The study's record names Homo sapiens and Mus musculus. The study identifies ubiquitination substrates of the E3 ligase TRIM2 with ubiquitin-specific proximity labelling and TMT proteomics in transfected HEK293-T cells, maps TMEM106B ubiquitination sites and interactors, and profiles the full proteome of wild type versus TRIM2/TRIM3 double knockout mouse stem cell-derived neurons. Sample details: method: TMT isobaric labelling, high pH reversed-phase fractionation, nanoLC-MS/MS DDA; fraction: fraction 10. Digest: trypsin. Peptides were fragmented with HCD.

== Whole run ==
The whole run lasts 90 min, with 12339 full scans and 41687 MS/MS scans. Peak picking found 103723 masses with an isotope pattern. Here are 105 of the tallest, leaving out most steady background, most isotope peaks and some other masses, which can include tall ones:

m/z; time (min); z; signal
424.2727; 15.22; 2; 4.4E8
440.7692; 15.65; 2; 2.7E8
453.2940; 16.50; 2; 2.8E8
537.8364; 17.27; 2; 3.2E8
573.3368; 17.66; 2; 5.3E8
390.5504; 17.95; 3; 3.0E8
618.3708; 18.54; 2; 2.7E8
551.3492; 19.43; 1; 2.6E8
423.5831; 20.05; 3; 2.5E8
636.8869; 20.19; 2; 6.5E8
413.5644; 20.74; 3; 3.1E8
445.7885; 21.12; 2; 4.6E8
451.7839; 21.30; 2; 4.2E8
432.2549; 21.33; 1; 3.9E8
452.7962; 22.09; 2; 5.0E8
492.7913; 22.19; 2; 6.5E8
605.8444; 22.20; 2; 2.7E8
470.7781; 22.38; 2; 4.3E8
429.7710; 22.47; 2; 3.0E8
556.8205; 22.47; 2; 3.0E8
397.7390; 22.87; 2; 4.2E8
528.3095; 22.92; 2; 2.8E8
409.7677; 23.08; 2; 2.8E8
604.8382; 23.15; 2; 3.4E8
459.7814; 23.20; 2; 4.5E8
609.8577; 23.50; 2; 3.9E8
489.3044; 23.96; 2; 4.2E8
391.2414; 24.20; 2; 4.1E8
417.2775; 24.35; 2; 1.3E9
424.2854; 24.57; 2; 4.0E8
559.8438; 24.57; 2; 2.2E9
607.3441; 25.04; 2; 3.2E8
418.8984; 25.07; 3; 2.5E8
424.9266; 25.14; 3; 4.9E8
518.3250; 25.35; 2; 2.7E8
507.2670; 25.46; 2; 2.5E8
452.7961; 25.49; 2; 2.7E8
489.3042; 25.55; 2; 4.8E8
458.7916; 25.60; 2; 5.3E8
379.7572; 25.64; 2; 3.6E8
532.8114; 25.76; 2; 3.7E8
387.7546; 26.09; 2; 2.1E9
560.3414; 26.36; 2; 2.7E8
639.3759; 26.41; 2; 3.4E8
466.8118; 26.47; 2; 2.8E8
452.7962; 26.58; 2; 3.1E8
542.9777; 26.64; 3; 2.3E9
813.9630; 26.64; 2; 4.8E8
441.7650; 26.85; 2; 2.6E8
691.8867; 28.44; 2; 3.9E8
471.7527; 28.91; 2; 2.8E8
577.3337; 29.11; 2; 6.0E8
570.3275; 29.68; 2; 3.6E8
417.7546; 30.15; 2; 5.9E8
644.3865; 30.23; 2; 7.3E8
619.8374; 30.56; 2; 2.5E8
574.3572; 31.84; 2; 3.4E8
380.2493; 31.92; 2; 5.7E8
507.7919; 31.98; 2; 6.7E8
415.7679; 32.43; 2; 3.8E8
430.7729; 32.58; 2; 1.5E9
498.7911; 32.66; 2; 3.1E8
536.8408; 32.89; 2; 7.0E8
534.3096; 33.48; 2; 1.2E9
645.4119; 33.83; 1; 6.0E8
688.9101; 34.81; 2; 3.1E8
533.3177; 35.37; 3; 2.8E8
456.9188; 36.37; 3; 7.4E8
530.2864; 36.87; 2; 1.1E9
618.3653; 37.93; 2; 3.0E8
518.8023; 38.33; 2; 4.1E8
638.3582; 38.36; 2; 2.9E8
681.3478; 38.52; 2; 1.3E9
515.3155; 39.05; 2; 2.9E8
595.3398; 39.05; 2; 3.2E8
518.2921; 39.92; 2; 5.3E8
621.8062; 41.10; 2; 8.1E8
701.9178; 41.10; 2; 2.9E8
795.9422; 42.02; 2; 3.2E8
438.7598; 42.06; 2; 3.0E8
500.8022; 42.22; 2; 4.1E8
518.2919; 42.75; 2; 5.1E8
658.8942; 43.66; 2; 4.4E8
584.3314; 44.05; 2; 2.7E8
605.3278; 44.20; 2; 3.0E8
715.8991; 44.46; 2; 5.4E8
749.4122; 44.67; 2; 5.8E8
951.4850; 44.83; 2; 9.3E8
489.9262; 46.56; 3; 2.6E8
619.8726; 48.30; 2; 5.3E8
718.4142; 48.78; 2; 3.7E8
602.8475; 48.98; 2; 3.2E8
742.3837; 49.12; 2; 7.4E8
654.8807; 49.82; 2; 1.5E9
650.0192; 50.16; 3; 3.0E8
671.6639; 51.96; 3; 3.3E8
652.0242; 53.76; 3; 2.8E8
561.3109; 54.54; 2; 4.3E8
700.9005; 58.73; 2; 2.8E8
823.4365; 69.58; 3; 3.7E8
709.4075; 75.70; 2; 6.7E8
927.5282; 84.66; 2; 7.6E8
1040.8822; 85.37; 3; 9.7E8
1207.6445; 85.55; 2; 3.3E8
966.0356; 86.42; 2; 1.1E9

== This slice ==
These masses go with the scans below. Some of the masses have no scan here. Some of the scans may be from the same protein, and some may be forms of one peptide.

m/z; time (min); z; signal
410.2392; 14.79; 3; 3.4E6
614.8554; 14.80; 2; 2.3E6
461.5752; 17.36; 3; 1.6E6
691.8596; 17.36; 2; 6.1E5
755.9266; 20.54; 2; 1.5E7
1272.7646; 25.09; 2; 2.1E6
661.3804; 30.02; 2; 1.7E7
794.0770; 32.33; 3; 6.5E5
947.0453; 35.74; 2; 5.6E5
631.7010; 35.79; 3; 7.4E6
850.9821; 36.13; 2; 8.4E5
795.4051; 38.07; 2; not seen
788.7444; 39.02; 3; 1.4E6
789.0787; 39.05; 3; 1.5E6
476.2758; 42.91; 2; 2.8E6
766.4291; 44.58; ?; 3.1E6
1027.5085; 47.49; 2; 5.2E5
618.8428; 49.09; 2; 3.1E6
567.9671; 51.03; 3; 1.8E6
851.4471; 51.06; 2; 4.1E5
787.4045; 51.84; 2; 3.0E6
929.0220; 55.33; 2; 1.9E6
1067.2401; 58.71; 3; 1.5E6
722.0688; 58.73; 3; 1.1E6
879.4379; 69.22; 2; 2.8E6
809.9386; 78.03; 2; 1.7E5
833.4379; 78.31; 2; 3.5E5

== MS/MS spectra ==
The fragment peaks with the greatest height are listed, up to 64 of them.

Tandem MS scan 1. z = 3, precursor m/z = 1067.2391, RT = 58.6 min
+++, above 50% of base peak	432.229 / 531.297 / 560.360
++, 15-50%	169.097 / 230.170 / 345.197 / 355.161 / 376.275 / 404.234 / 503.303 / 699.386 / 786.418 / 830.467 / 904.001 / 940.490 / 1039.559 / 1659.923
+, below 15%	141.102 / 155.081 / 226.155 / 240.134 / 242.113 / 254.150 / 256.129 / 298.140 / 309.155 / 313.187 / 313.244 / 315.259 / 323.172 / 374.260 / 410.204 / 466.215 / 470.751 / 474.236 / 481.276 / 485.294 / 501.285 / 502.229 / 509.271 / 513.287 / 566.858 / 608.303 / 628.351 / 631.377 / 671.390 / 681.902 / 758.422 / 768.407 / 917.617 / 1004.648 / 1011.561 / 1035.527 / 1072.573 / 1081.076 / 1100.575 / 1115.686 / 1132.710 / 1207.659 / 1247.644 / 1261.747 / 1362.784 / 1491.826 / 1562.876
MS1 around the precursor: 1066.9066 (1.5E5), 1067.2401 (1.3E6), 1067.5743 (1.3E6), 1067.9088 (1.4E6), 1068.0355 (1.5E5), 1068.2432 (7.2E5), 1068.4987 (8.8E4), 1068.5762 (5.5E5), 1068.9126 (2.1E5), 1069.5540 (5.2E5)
Best match: (+229.16)-DSVPASPGVPAADFPAETEQSK(+229.16)PSK(+229.16)
P(correct): 99%
From: DNA topoisomerase 2-alpha (Top2a, Q01320)
Fragment ions:
- internal-PA-CO, 141.102
- internal-PG, 155.081
- internal-PA, 169.097
- whole tag, 230.170
- internal-PAA, 240.134
- internal-SPG, 242.113
- internal-PGV, 254.150
- internal-PAS, 256.129
- internal-PAE, 298.140
- b1, 345.197
- internal-PAAD, 355.161
- y1, 376.275
- a2, 404.234
- internal-PASPG, 410.204
- b2, 432.229
- internal-PAADF, 502.229
- a3, 503.303
- internal-PASPGV, 509.271
- b3-H2O, 513.287
- b3, 531.297
- y3, 560.360
- y6++, 566.858
- b4, 628.351
- y7++, 631.377
- a5, 671.390
- y8++, 681.902
- b5, 699.386
- a6, 758.422
- b6-H2O, 768.407
- b6, 786.418
- y11++, 830.467
- y12++, 904.001
- y4, 917.617
- b8, 940.490
- y5, 1004.648
- a9, 1011.561
- b9, 1039.559
- y16-NH3++, 1072.573
- y16++, 1081.076
- y6-NH3, 1115.686
- y6, 1132.710
- b11, 1207.659
- y7, 1261.747
- y10, 1562.876
- y11, 1659.923

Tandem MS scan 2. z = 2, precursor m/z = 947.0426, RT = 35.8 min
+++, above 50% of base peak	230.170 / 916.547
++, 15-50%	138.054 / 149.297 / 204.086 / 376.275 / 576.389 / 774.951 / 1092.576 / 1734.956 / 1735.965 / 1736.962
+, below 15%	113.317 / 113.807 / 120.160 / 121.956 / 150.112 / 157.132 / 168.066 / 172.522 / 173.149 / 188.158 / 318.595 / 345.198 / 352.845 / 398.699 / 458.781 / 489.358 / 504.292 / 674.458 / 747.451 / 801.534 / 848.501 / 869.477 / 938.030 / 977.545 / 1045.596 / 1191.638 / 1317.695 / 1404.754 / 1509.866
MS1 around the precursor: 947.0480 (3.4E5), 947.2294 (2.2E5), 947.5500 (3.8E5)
Best match: (+229.16)-DK(+229.16)VDETGNSLK(+229.16)
P(correct): 90%
From: DNA topoisomerase 2-alpha (Top2a, Q01320)
Fragment ions:
- whole tag, 230.170
- b1, 345.198
- y1, 376.275
- y2, 489.358
- y3, 576.389
- a2, 674.458
- y5, 747.451
- y10++, 774.951
- b3, 801.534
- y6, 848.501
- b4, 916.547
- precursor-H2O++, 938.030
- y7, 977.545
- b5, 1045.596
- y8, 1092.576
- y9, 1191.638
- b8, 1317.695
- b9, 1404.754

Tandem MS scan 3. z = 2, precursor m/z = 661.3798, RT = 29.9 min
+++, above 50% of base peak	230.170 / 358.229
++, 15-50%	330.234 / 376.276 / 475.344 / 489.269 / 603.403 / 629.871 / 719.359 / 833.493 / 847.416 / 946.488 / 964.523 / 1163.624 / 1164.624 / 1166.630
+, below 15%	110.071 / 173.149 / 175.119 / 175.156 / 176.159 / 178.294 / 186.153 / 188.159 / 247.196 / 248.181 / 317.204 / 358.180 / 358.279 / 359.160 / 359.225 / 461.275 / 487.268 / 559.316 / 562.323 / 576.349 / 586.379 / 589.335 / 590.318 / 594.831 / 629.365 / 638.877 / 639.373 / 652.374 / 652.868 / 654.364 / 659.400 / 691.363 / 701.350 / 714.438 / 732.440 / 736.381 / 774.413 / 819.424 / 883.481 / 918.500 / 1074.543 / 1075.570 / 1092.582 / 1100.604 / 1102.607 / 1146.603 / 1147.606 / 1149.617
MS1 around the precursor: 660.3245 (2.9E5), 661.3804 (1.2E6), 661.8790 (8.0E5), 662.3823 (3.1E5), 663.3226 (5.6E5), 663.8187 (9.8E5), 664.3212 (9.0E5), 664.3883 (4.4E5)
Best match: (+229.16)-QMTEQVK(+229.16)
P(correct): 99%
From: Nuclear pore complex protein Nup85 (Nup85, Q8R480)
Fragment ions:
- whole tag, 230.170
- a1, 330.234
- b1, 358.229
- y1, 376.276
- a2, 461.275
- y2, 475.344
- b2, 489.269
- a3, 562.323
- y3-NH3, 586.379
- b3, 590.318
- y3, 603.403
- precursor-H2O++, 652.374
- precursor-NH3++, 652.868
- a4, 691.363
- b4-H2O, 701.350
- y4-H2O, 714.438
- b4, 719.359
- y4, 732.440
- a5, 819.424
- y5, 833.493
- b5, 847.416
- b6, 946.488

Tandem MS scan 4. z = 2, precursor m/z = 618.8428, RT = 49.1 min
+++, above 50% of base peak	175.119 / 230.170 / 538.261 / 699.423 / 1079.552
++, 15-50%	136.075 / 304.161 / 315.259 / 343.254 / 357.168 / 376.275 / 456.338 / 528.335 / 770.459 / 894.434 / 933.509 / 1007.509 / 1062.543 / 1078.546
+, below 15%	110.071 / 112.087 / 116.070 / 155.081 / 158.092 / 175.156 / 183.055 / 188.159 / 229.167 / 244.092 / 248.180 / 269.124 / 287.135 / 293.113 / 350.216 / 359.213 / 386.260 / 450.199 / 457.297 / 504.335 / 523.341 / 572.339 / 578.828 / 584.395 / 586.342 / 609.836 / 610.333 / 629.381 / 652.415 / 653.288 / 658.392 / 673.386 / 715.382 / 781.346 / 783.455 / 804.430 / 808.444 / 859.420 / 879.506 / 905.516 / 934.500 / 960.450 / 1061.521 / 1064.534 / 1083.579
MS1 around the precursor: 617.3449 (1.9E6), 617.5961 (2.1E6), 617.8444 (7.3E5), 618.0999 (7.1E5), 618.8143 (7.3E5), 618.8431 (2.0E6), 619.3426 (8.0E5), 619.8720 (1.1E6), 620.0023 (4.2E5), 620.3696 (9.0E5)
Best match: (+229.16)-LLQDAYER
P(correct): 99%
From: Microtubule-associated serine/threonine-protein kinase 1 (Mast1, Q9R1L5)
Fragment ions:
- immonium R-NH3, 112.087
- immonium Y, 136.075
- y1-NH3, 158.092
- y1, 175.119
- whole tag, 230.170
- internal-QD, 244.092
- y2-NH3, 287.135
- internal-YE, 293.113
- y2, 304.161
- a1, 315.259
- b1, 343.254
- y3-NH3, 450.199
- b2, 456.338
- y4, 538.261
- b3, 584.395
- precursor-H2O++, 609.836
- precursor-NH3++, 610.333
- y5, 653.288
- b4, 699.423
- b5, 770.459
- y6, 781.346
- y7, 894.434

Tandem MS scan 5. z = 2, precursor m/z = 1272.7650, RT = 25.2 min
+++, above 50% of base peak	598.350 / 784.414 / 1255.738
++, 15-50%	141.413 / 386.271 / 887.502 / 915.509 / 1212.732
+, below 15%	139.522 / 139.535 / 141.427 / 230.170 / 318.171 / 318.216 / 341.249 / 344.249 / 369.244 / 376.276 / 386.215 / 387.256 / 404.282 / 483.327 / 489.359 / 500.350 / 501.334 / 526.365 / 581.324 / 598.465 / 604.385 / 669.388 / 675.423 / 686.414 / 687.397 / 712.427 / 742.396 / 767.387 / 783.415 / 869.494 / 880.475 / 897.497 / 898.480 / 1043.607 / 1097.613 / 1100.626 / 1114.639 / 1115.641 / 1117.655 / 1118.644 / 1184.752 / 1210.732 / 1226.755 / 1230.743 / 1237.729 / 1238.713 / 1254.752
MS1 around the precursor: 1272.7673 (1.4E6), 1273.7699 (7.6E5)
Best match: unidentified

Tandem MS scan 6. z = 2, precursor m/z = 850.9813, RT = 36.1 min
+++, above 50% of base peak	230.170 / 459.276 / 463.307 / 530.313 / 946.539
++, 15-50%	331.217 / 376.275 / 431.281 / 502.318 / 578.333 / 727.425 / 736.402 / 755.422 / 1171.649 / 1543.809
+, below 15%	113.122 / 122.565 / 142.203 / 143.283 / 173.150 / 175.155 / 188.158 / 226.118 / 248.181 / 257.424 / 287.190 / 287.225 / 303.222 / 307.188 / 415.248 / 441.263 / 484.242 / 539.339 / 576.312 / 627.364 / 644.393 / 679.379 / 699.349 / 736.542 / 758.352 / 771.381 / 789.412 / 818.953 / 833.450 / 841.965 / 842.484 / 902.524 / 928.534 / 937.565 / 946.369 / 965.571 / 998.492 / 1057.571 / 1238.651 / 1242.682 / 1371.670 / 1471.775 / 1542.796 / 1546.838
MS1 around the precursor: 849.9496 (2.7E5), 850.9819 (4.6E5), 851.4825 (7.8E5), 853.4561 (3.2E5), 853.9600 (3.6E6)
Best match: (+229.16)-TQAPQPLGTDSK(+229.16)
P(correct): 99%
From: Microtubule-associated serine/threonine-protein kinase 1 (Mast1, Q9R1L5)
Fragment ions:
- internal-PQ, 226.118
- whole tag, 230.170
- a1, 303.222
- b1, 331.217
- y1, 376.275
- a2, 431.281
- b2-H2O, 441.263
- b2, 459.276
- y2, 463.307
- internal-PLGTD, 484.242
- a3, 502.318
- b3, 530.313
- y3, 578.333
- b4, 627.364
- y4, 679.379
- a5, 727.425
- y5, 736.402
- b5, 755.422
- y7-H2O, 928.534
- y7, 946.539
- y8-NH3, 1057.571
- y9, 1171.649
- b10, 1238.651
- y10, 1242.682

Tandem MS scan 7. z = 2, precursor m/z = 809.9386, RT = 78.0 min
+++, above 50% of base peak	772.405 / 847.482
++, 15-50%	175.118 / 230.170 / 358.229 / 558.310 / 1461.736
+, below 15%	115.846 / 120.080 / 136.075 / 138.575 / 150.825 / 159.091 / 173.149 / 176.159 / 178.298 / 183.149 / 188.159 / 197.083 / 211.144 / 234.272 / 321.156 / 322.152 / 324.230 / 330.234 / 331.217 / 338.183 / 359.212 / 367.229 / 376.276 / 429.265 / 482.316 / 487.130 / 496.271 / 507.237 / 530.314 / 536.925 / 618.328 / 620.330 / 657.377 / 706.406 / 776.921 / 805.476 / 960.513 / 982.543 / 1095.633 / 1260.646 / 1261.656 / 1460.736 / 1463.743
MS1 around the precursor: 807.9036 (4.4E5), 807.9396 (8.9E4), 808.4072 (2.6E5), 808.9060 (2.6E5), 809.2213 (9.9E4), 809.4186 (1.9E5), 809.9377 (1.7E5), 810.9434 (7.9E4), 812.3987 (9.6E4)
Best match: (+229.16)-QAEVDPILWYR
P(correct): 99%
From: Zinc finger protein 609 (Znf609, Q8BZ47)
Fragment ions:
- immonium Y, 136.075
- immonium W, 159.091
- y1, 175.118
- internal-PI-CO, 183.149
- internal-PI, 211.144
- whole tag, 230.170
- y2-NH3, 321.156
- internal-PIL, 324.230
- a1, 330.234
- y2, 338.183
- b1, 358.229
- b2, 429.265
- y3-NH3, 507.237
- a3, 530.314
- b3, 558.310
- b4, 657.377
- b5, 772.405
- y6, 847.482
- b7, 982.543
- b8, 1095.633
- y10, 1261.656

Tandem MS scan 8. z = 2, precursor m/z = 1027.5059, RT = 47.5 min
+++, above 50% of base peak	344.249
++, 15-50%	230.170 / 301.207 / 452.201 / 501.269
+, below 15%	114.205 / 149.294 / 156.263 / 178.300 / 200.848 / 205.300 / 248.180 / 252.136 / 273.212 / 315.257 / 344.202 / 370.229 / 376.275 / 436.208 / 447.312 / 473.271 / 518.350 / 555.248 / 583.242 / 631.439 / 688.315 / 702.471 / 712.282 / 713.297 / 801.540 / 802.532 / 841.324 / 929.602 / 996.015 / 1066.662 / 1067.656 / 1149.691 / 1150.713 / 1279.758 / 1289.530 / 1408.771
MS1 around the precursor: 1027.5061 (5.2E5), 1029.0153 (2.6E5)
Best match: (+229.16)-AC(+47.98)MEEM(+15.99)HQVAIAAK(+229.16)
P(correct): 90%
From: Nuclear pore complex protein Nup85 (Nup85, Q8R480)
Fragment ions:
- whole tag, 230.170
- a1, 273.212
- b1, 301.207
- y1, 376.275
- y2, 447.312
- b2, 452.201
- y3, 518.350
- a3, 555.248
- b3, 583.242
- y4, 631.439
- y5, 702.471
- b4, 712.282
- y6, 801.540
- b5, 841.324
- y7, 929.602
- y8, 1066.662
- y8 isotope, 1067.656
- y9-CH4SO, 1149.691

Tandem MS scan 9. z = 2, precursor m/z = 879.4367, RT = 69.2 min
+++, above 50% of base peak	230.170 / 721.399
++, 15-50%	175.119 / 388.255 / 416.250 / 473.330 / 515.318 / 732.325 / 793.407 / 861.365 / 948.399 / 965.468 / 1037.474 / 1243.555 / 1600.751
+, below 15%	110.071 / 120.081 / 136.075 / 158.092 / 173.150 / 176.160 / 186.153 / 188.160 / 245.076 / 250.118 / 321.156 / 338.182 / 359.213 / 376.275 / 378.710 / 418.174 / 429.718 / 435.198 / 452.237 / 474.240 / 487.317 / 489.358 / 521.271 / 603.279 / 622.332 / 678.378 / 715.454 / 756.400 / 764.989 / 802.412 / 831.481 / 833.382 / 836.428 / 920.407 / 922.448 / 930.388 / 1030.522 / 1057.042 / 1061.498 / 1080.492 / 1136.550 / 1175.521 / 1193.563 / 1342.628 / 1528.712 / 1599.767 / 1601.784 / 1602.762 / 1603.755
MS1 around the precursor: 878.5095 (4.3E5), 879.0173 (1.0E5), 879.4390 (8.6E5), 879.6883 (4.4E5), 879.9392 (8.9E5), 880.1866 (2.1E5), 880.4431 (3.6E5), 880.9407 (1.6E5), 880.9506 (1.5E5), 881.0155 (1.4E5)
Best match: (+229.16)-WVYDEDVGINYR
P(correct): 99%
From: DNA topoisomerase 2-alpha (Top2a, Q01320)
Fragment ions:
- immonium Y, 136.075
- y1-NH3, 158.092
- y1, 175.119
- whole tag, 230.170
- internal-DE, 245.076
- y2-NH3, 321.156
- y2, 338.182
- a1, 388.255
- b1, 416.250
- y3-NH3, 435.198
- a2, 487.317
- b2, 515.318
- y5, 622.332
- b3, 678.378
- y6, 721.399
- b4, 793.407
- y7, 836.428
- b5, 922.448
- y8, 965.468
- b6, 1037.474
- y9, 1080.492
- b7, 1136.550
- b8, 1193.563
- y10, 1243.555
- y11, 1342.628

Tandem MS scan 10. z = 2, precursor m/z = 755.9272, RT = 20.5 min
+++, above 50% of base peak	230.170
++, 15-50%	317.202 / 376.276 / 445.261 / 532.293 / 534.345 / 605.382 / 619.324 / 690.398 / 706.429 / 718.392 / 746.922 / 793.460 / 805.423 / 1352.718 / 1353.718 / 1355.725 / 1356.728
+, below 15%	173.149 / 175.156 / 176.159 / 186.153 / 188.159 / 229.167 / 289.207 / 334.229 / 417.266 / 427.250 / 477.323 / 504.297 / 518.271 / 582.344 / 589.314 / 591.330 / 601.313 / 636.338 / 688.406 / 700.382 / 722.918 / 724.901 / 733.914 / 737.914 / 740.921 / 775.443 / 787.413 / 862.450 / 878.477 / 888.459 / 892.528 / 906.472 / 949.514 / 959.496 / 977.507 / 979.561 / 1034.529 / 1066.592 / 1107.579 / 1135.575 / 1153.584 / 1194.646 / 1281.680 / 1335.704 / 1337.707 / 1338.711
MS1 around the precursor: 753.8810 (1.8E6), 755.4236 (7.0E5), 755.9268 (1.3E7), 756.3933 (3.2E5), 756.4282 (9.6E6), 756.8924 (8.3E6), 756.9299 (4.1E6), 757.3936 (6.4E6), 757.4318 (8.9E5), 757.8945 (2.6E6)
Best match: (+229.16)-SQSSVSTAGTK(+229.16)
P(correct): 99%
From: DNA topoisomerase 2-alpha (Top2a, Q01320)
Fragment ions:
- whole tag, 230.170
- a1, 289.207
- b1, 317.202
- y1, 376.276
- a2, 417.266
- b2-H2O, 427.250
- b2, 445.261
- y2, 477.323
- a3, 504.297
- b3, 532.293
- y3, 534.345
- y10-NH3++, 589.314
- a4, 591.330
- b4-H2O, 601.313
- y4, 605.382
- b4, 619.324
- a5, 690.398
- b5-H2O, 700.382
- y5, 706.429
- b5, 718.392
- precursor-H2O++, 746.922
- y6-H2O, 775.443
- b6-H2O, 787.413
- y6, 793.460
- b6, 805.423
- a7, 878.477
- b7-H2O, 888.459
- y7, 892.528
- b7, 906.472
- a8, 949.514
- b8-H2O, 959.496
- b8, 977.507
- y8, 979.561
- b9, 1034.529
- y9, 1066.592
- a10, 1107.579
- b10, 1135.575
- y10, 1194.646

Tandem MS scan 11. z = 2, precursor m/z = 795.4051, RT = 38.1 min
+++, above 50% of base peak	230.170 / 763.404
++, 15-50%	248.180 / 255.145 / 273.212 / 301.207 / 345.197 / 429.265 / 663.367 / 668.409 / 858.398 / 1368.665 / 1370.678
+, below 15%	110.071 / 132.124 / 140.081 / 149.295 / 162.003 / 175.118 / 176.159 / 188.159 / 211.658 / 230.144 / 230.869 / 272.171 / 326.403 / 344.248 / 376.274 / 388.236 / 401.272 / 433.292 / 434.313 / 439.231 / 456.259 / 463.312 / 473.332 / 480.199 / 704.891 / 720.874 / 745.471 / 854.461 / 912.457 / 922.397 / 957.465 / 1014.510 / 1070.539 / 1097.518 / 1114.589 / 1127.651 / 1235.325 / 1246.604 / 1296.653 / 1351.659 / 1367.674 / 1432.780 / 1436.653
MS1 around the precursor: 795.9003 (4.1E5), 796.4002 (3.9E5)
Best match: (+229.16)-AQM(+15.99)C(+57.02)ADVLPSPR
P(correct): 99%
From: DNA topoisomerase 2-alpha (Top2a, Q01320)
Fragment ions:
- y1, 175.118
- whole tag, 230.170
- y2-NH3, 255.145
- y2, 272.171
- a1, 273.212
- b1, 301.207
- a2, 401.272
- b2, 429.265
- y4-NH3, 439.231
- y4, 456.259
- y6, 668.409
- precursor-CH4SO++, 763.404
- b6-CH4SO, 858.398
- b6, 922.397
- b7-CH4SO, 957.465
- y9, 1014.510

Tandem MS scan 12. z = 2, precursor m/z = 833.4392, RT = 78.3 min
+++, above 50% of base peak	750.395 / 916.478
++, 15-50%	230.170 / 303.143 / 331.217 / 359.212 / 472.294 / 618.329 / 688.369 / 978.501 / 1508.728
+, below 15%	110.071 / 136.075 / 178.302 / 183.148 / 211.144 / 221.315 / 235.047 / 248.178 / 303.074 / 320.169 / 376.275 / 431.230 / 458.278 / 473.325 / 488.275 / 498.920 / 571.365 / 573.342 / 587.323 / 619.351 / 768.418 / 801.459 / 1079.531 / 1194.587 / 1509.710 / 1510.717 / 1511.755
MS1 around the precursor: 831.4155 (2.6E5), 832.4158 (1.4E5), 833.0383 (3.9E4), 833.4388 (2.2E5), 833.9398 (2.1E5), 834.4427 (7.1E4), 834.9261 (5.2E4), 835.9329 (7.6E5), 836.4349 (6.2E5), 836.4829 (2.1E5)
Best match: (+229.16)-ELTDLDYRPIAM
P(correct): 99%
From: Phosphatidylinositol 3,4,5-trisphosphate 5-phosphatase 2 (Inppl1, Q6P549)
Fragment ions:
- immonium Y, 136.075
- internal-PI-CO, 183.148
- internal-PI, 211.144
- whole tag, 230.170
- internal-YR, 320.169
- a1, 331.217
- b1, 359.212
- y4, 431.230
- b2, 472.294
- b3, 573.342
- y5, 587.323
- b8++, 618.329
- b4, 688.369
- y6, 750.395
- b5, 801.459
- b6, 916.478
- y8, 978.501
- b7, 1079.531
- y10, 1194.587

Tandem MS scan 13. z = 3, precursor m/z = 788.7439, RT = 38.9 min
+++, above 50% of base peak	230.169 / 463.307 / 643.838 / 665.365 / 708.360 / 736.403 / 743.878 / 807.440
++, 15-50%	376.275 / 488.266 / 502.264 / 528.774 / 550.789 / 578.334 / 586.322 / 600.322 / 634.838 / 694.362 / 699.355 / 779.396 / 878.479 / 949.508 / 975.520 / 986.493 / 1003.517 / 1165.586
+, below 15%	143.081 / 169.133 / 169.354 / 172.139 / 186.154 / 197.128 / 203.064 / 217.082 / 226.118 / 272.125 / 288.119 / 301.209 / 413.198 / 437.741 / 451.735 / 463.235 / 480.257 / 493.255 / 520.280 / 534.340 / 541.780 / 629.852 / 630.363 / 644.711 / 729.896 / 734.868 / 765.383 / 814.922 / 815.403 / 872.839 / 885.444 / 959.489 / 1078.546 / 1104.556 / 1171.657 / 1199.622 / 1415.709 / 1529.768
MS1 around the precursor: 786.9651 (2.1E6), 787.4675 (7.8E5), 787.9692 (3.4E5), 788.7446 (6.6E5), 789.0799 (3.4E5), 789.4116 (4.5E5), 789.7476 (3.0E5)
Best match: (+229.16)-MRPSSNTPVSEAAAASDSK(+229.16)
P(correct): 99%
From: Zinc finger protein 609 (Znf609, Q8BZ47)
Fragment ions:
- internal-AA, 143.081
- internal-PV-CO, 169.133
- internal-PV, 197.128
- internal-SD, 203.064
- internal-SE, 217.082
- whole tag, 230.169
- internal-PSS, 272.125
- internal-SEA, 288.119
- y1, 376.275
- b6++, 451.735
- y2, 463.307
- b7-H2O++, 493.255
- b7++, 502.264
- b8-H2O++, 541.780
- b8++, 550.789
- y3, 578.334
- b9++, 600.322
- b10-H2O++, 634.838
- b10++, 643.838
- y4, 665.365
- b11-H2O++, 699.355
- b11++, 708.360
- b12-H2O++, 734.868
- y5, 736.403
- b12++, 743.878
- b13++, 779.396
- y6, 807.440
- b14++, 814.922
- y7, 878.479
- b6-NH3, 885.444
- y8, 949.508
- a7, 975.520
- b7-NH3, 986.493
- b7, 1003.517
- y9, 1078.546
- y10, 1165.586
- b11, 1415.709

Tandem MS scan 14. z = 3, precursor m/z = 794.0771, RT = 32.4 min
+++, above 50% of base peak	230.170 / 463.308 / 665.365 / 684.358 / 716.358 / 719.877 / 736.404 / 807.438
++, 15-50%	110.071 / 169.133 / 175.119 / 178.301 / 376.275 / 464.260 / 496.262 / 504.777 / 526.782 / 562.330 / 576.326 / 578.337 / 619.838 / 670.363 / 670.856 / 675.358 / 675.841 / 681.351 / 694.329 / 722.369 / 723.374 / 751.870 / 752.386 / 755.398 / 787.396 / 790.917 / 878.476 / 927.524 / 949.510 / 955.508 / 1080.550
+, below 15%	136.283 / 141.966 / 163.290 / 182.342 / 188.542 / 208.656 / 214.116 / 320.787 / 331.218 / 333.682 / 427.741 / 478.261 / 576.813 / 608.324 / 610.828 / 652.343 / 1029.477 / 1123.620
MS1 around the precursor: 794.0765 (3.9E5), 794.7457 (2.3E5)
Relative to scan 13, this peptide measures about 16.00 Da heavier. Shared peaks include that scan's y1, y2, y3, y4, y5, y6, y7 and y8. Moved by the same mass, divided by the ion's charge: scan 13's b9++ to 608.324, b11++ to 716.358, b12++ to 751.870, b13++ to 787.396.
Best match: (+229.16)-M(+15.99)RPSSNTPVSEAAAASDSK(+229.16)
P(correct): 99%
From: Zinc finger protein 609 (Znf609, Q8BZ47)
Fragment ions:
- internal-AAA, 214.116
- whole tag, 230.170
- y1, 376.275
- y2, 463.308
- y3, 578.337
- b9++, 608.324
- y4, 665.365
- y12++, 681.351
- b11++, 716.358
- y13-NH3++, 723.374
- y5, 736.404
- b12++, 751.870
- b13++, 787.396
- y6, 807.438
- y7, 878.476
- y8, 949.510
- b7-CH4SO, 955.508

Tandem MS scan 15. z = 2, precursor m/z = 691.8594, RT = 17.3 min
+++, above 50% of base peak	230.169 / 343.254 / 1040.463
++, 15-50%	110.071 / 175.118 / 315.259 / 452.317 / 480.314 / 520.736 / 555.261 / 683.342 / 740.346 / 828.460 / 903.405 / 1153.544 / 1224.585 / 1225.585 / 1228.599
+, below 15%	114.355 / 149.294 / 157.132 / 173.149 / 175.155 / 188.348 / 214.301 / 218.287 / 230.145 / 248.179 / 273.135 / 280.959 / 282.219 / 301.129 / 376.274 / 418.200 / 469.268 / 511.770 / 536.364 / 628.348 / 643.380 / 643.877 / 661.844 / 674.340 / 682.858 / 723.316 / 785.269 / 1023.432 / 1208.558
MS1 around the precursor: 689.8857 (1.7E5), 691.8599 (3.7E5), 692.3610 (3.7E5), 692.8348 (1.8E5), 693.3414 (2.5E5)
Best match: (+229.16)-LHYGQHGGER
P(correct): 99%
From: Sal-like protein 2 (Sall2, Q9QX96)
Fragment ions:
- immonium H, 110.071
- y1, 175.118
- whole tag, 230.169
- internal-HY-CO, 273.135
- internal-HY, 301.129
- a1, 315.259
- b1, 343.254
- y4, 418.200
- a2, 452.317
- b2, 480.314
- b7++, 511.770
- y9++, 520.736
- y5, 555.261
- b3, 643.380
- precursor-H2O++, 682.858
- precursor-NH3++, 683.342
- y7-NH3, 723.316
- y7, 740.346
- b5, 828.460
- y8, 903.405
- y9-NH3, 1023.432
- y9, 1040.463

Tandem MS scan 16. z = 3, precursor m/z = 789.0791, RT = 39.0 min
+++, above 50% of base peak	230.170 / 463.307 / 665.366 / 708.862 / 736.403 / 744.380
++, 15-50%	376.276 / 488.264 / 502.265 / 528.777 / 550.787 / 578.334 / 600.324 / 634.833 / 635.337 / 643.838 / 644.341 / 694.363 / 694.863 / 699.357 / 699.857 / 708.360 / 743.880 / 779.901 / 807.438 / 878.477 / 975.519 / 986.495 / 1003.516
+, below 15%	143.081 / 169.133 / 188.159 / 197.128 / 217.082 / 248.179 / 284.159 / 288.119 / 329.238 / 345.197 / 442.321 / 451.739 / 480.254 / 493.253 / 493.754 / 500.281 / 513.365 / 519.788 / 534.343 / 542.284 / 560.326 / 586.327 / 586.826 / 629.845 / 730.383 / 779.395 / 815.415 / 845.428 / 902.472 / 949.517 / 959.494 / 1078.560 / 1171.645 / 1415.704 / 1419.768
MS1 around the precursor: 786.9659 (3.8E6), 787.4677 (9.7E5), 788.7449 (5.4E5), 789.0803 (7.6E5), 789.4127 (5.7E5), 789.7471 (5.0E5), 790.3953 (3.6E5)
Best match: (+229.16)-MRPSSNTPVSEAAAASDSK(+229.16) isolated at M+1
P(correct): 99%
From: Zinc finger protein 609 (Znf609, Q8BZ47)
Fragment ions:
- internal-AA, 143.081
- internal-PV-CO, 169.133
- internal-PV, 197.128
- internal-SE, 217.082
- whole tag, 230.170
- internal-PVS, 284.159
- internal-SEA, 288.119
- y1, 376.276
- b6++, 451.739
- y2, 463.307
- b7-H2O++, 493.253
- b7-NH3++, 493.754
- b2-NH3, 500.281
- b7++, 502.265
- b8++, 550.787
- y3-H2O, 560.326
- y3, 578.334
- b9++, 600.324
- b10-H2O++, 634.833
- b10-H2O++ isotope, 635.337
- b10++, 643.838
- b10++ isotope, 644.341
- y4, 665.366
- b11-H2O++, 699.357
- b11-H2O++ isotope, 699.857
- b11++, 708.360
- b11++ isotope, 708.862
- y5, 736.403
- b12++, 743.880
- b12++ isotope, 744.380
- b13++, 779.395
- y14-H2O++, 779.901
- y6, 807.438
- y7, 878.477
- b6, 902.472
- y8, 949.517
- a7, 975.519
- b7-NH3, 986.495
- b7, 1003.516
- y9, 1078.560
- b11, 1415.704

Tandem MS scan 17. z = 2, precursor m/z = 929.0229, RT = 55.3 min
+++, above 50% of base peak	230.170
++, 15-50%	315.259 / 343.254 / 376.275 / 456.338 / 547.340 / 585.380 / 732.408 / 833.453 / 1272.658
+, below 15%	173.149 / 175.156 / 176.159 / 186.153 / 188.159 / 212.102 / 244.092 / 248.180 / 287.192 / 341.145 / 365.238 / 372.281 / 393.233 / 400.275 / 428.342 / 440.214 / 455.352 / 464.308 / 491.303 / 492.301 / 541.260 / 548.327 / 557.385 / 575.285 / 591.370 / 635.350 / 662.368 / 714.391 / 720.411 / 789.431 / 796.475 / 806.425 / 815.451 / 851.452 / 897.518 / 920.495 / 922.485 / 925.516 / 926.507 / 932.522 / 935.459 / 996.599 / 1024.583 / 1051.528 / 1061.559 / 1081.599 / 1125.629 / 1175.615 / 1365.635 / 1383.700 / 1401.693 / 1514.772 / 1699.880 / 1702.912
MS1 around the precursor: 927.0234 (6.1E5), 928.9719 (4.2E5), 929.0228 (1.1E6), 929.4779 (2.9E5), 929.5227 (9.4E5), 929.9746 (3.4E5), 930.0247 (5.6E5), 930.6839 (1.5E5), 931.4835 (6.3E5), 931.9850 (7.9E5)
Best match: (+229.16)-IIEPNEVTPSGDK(+229.16)
P(correct): 99%
From: Xaa-Pro aminopeptidase 1 (Xpnpep1, Q3UE92)
Fragment ions:
- internal-PN, 212.102
- whole tag, 230.170
- internal-NE, 244.092
- a1, 315.259
- internal-EPN, 341.145
- b1, 343.254
- y1, 376.275
- a2, 428.342
- internal-PNEV, 440.214
- b2, 456.338
- y2, 491.303
- internal-PNEVT, 541.260
- y3, 548.327
- a3, 557.385
- b3, 585.380
- y4, 635.350
- y5-H2O, 714.391
- y5, 732.408
- b5, 796.475
- y6-H2O, 815.451
- y6, 833.453
- a6, 897.518
- precursor-NH3++, 920.495
- b6, 925.516
- y7, 932.522
- b7, 1024.583
- y8, 1061.559
- b8, 1125.629
- y9, 1175.615
- y10, 1272.658
- y11-H2O, 1383.700
- y11, 1401.693
- y12, 1514.772

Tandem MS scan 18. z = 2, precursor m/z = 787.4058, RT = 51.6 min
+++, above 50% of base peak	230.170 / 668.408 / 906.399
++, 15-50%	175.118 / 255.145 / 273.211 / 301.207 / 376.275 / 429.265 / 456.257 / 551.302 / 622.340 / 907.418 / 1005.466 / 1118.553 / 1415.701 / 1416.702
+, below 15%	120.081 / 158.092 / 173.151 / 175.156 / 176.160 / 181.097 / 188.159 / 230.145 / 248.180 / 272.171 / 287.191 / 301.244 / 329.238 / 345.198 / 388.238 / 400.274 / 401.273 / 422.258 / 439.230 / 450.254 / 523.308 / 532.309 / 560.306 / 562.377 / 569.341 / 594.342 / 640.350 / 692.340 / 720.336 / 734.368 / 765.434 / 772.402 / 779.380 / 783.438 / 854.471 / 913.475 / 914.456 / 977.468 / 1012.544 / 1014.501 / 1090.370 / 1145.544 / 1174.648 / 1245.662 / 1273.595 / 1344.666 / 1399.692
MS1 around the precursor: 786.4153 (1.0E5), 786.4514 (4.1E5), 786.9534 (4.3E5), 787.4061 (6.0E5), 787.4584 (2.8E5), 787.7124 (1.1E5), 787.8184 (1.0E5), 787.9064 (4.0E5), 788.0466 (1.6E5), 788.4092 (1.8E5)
Relative to scan 11, the neutral mass is about 16.00 Da lighter. Recurring here: scan 11's b1, b2, y1, y2, y4, y6 and y9. Shifted by that mass: scan 11's b6 to 906.399.
Best match: (+229.16)-AQMC(+57.02)ADVLPSPR
P(correct): 99%
From: DNA topoisomerase 2-alpha (Top2a, Q01320)
Fragment ions:
- y1-NH3, 158.092
- y1, 175.118
- whole tag, 230.170
- y2-NH3, 255.145
- y2, 272.171
- a1, 273.211
- b1, 301.207
- a2, 401.273
- b2, 429.265
- y4-NH3, 439.230
- y4, 456.257
- a3, 532.309
- b3, 560.306
- y5, 569.341
- y6, 668.408
- a4, 692.340
- b4, 720.336
- y7, 783.438
- y8, 854.471
- b6, 906.399
- a7, 977.468
- b7, 1005.466
- y9, 1014.501
- b8, 1118.553
- y10, 1145.544
- y11, 1273.595
- b11, 1399.692
Probable co-eluting peptide: (+229.16)-GLGPTEEVSVK(+229.16) (2+), giving y1 376.275, b2 400.274, y3 562.377, b7 913.475, b8 1012.544, y9 1174.648

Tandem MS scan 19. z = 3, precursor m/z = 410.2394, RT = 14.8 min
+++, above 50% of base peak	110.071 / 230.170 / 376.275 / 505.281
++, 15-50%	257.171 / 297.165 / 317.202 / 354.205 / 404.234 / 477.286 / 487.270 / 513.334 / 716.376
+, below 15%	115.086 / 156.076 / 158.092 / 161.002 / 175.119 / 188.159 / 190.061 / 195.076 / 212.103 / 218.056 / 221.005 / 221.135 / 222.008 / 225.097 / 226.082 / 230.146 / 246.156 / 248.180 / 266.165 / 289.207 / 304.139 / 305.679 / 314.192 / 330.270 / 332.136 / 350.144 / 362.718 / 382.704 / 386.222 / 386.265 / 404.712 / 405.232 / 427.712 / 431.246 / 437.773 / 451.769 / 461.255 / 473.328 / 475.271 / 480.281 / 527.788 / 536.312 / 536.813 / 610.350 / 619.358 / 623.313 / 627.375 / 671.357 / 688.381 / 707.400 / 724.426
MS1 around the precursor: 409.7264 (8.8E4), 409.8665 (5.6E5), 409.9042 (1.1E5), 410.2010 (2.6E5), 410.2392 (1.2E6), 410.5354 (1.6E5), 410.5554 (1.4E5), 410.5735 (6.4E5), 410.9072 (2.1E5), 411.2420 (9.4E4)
Best match: (+229.16)-SSTPNHK(+229.16)
P(correct): 99%
From: DNA topoisomerase 2-alpha (Top2a, Q01320)
Fragment ions:
- immonium H, 110.071
- internal-PN, 212.103
- whole tag, 230.170
- y2++, 257.171
- a1, 289.207
- y3-NH3++, 305.679
- y3++, 314.192
- b1, 317.202
- y4-NH3++, 354.205
- y4++, 362.718
- y1, 376.275
- b2-H2O, 386.222
- b2, 404.234
- a3, 477.286
- b3-H2O, 487.270
- b3, 505.281
- y2, 513.334
- y3-NH3, 610.350
- y3, 627.375
- a5, 688.381
- y4-NH3, 707.400
- b5, 716.376
- y4, 724.426

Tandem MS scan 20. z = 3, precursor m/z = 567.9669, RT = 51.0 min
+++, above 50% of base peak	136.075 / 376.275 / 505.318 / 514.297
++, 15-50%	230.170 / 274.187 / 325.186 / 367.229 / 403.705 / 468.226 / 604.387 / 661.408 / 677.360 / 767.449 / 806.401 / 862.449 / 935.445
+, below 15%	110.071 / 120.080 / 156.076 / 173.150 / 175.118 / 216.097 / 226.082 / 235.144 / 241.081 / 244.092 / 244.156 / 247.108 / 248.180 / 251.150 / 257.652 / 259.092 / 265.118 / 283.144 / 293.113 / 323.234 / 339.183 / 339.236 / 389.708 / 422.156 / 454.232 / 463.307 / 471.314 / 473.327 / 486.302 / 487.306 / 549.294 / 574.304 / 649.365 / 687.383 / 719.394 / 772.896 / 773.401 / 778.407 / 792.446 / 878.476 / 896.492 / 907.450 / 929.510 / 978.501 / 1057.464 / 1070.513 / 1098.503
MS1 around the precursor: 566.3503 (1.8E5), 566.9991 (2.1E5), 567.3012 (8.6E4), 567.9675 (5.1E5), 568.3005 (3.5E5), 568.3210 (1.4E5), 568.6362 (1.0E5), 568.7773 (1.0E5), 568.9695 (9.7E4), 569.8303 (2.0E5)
Best match: (+229.16)-HFYEEYVEK(+229.16)
P(correct): 99%
From: Bromodomain-containing protein 7 (Brd7, O88665)
Fragment ions:
- immonium H, 110.071
- immonium F, 120.080
- immonium Y, 136.075
- whole tag, 230.170
- internal-EE-H2O, 241.081
- y2-H2O++, 244.156
- b2++, 257.652
- internal-EE, 259.092
- internal-YE-CO, 265.118
- internal-YE, 293.113
- b3++, 339.183
- a1, 339.236
- b1, 367.229
- y1, 376.275
- b4++, 403.705
- internal-YEE, 422.156
- b5++, 468.226
- a2, 486.302
- y2-H2O, 487.306
- y2, 505.318
- b2, 514.297
- y3, 604.387
- a3, 649.365
- b3, 677.360
- y4, 767.449
- a4, 778.407
- b4, 806.401
- y5-H2O, 878.476
- y5, 896.492
- a5, 907.450
- b5, 935.445
- a6, 1070.513
- b6, 1098.503

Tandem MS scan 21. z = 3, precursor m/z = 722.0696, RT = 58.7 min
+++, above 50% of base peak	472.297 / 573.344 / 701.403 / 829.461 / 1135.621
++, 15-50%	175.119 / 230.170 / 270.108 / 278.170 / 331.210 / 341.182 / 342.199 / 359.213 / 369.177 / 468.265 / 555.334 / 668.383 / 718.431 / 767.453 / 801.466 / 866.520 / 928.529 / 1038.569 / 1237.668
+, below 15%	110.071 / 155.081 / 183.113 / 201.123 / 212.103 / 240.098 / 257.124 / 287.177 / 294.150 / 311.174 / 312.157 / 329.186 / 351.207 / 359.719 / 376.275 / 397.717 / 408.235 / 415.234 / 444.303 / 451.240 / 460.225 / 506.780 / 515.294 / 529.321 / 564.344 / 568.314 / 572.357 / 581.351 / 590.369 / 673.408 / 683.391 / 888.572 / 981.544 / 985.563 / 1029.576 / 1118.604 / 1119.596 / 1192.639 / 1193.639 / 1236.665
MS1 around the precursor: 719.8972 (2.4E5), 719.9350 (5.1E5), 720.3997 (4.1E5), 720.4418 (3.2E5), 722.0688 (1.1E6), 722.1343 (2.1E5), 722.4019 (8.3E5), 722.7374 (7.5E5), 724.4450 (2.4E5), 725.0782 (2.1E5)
Best match: (+229.16)-ELTQQVTPGDVVSIHGVR
P(correct): 99%
From: Bromodomain-containing protein 7 (Brd7, O88665)
Fragment ions:
- immonium H, 110.071
- internal-PG, 155.081
- y1, 175.119
- internal-VT-H2O, 183.113
- internal-VT, 201.123
- whole tag, 230.170
- internal-QQ, 257.124
- internal-PGD, 270.108
- y3, 331.210
- b1, 359.213
- internal-PGDV, 369.177
- a2, 444.303
- y4-NH3, 451.240
- y4, 468.265
- b2, 472.297
- b3-H2O, 555.334
- y11++, 568.314
- b3, 573.344
- y5, 581.351
- y6, 668.383
- a4, 673.408
- b4-H2O, 683.391
- b4, 701.403
- y7, 767.453
- a5, 801.466
- b5, 829.461
- y8, 866.520
- b6, 928.529
- y9, 981.544
- b7, 1029.576
- y10, 1038.569
- y11-NH3, 1118.604
- y11, 1135.621
- y12, 1236.665
- y12 isotope, 1237.668

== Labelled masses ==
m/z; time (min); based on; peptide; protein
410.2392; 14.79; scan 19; (+229.16)-SSTPNHK(+229.16); Top2a
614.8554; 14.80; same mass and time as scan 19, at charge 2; (+229.16)-SSTPNHK(+229.16); Top2a
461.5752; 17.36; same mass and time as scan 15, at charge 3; (+229.16)-LHYGQHGGER; Sall2
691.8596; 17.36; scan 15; (+229.16)-LHYGQHGGER; Sall2
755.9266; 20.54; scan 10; (+229.16)-SQSSVSTAGTK(+229.16); Top2a
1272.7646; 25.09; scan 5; unknown; -
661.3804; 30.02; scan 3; (+229.16)-QMTEQVK(+229.16); Nup85
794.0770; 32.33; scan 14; (+229.16)-M(+15.99)RPSSNTPVSEAAAASDSK(+229.16); Znf609
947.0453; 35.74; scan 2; (+229.16)-DK(+229.16)VDETGNSLK(+229.16); Top2a
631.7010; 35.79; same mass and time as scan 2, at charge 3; (+229.16)-DK(+229.16)VDETGNSLK(+229.16); Top2a
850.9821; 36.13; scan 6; (+229.16)-TQAPQPLGTDSK(+229.16); Mast1
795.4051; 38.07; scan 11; (+229.16)-AQM(+15.99)C(+57.02)ADVLPSPR; Top2a
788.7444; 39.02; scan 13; (+229.16)-MRPSSNTPVSEAAAASDSK(+229.16); Znf609
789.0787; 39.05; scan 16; (+229.16)-MRPSSNTPVSEAAAASDSK(+229.16) isolated at M+1; Znf609
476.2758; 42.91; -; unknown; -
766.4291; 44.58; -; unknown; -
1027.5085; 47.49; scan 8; (+229.16)-AC(+47.98)MEEM(+15.99)HQVAIAAK(+229.16); Nup85
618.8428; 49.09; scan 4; (+229.16)-LLQDAYER; Mast1
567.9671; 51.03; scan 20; (+229.16)-HFYEEYVEK(+229.16); Brd7
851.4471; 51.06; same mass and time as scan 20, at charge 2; (+229.16)-HFYEEYVEK(+229.16); Brd7
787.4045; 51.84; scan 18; (+229.16)-AQMC(+57.02)ADVLPSPR; Top2a
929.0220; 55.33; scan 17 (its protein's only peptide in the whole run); (+229.16)-IIEPNEVTPSGDK(+229.16); Xpnpep1 (rests on one peptide)
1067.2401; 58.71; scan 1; (+229.16)-DSVPASPGVPAADFPAETEQSK(+229.16)PSK(+229.16); Top2a
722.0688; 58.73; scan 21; (+229.16)-ELTQQVTPGDVVSIHGVR; Brd7
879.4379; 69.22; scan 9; (+229.16)-WVYDEDVGINYR; Top2a
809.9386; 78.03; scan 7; (+229.16)-QAEVDPILWYR; Znf609
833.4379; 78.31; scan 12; (+229.16)-ELTDLDYRPIAM; Inppl1

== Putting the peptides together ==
- Scans 1, 2, 9, 10, 11, 18 and 19: 6 peptides of DNA topoisomerase 2-alpha (Top2a, Q01320). These scans cover residues 61-72, 276-286, 599-605, 1202-1213, 1383-1407 and 1419-1429 of its 1528 residues.
- Scans 3 and 8: 2 peptides of Nuclear pore complex protein Nup85 (Nup85, Q8R480). These scans cover residues 111-124 and 461-467 of its 656 residues.
- Scans 4 and 6: 2 peptides of Microtubule-associated serine/threonine-protein kinase 1 (Mast1, Q9R1L5). These scans cover residues 255-262 and 1448-1459 of its 1570 residues.
- Scans 7, 13, 14 and 16: 2 peptides of Zinc finger protein 609 (Znf609, Q8BZ47). These scans cover residues 375-393 and 1125-1135 of its 1413 residues.
- Scans 20 and 21: 2 peptides of Bromodomain-containing protein 7 (Brd7, O88665). These scans cover residues 13-21 and 595-612 of its 651 residues.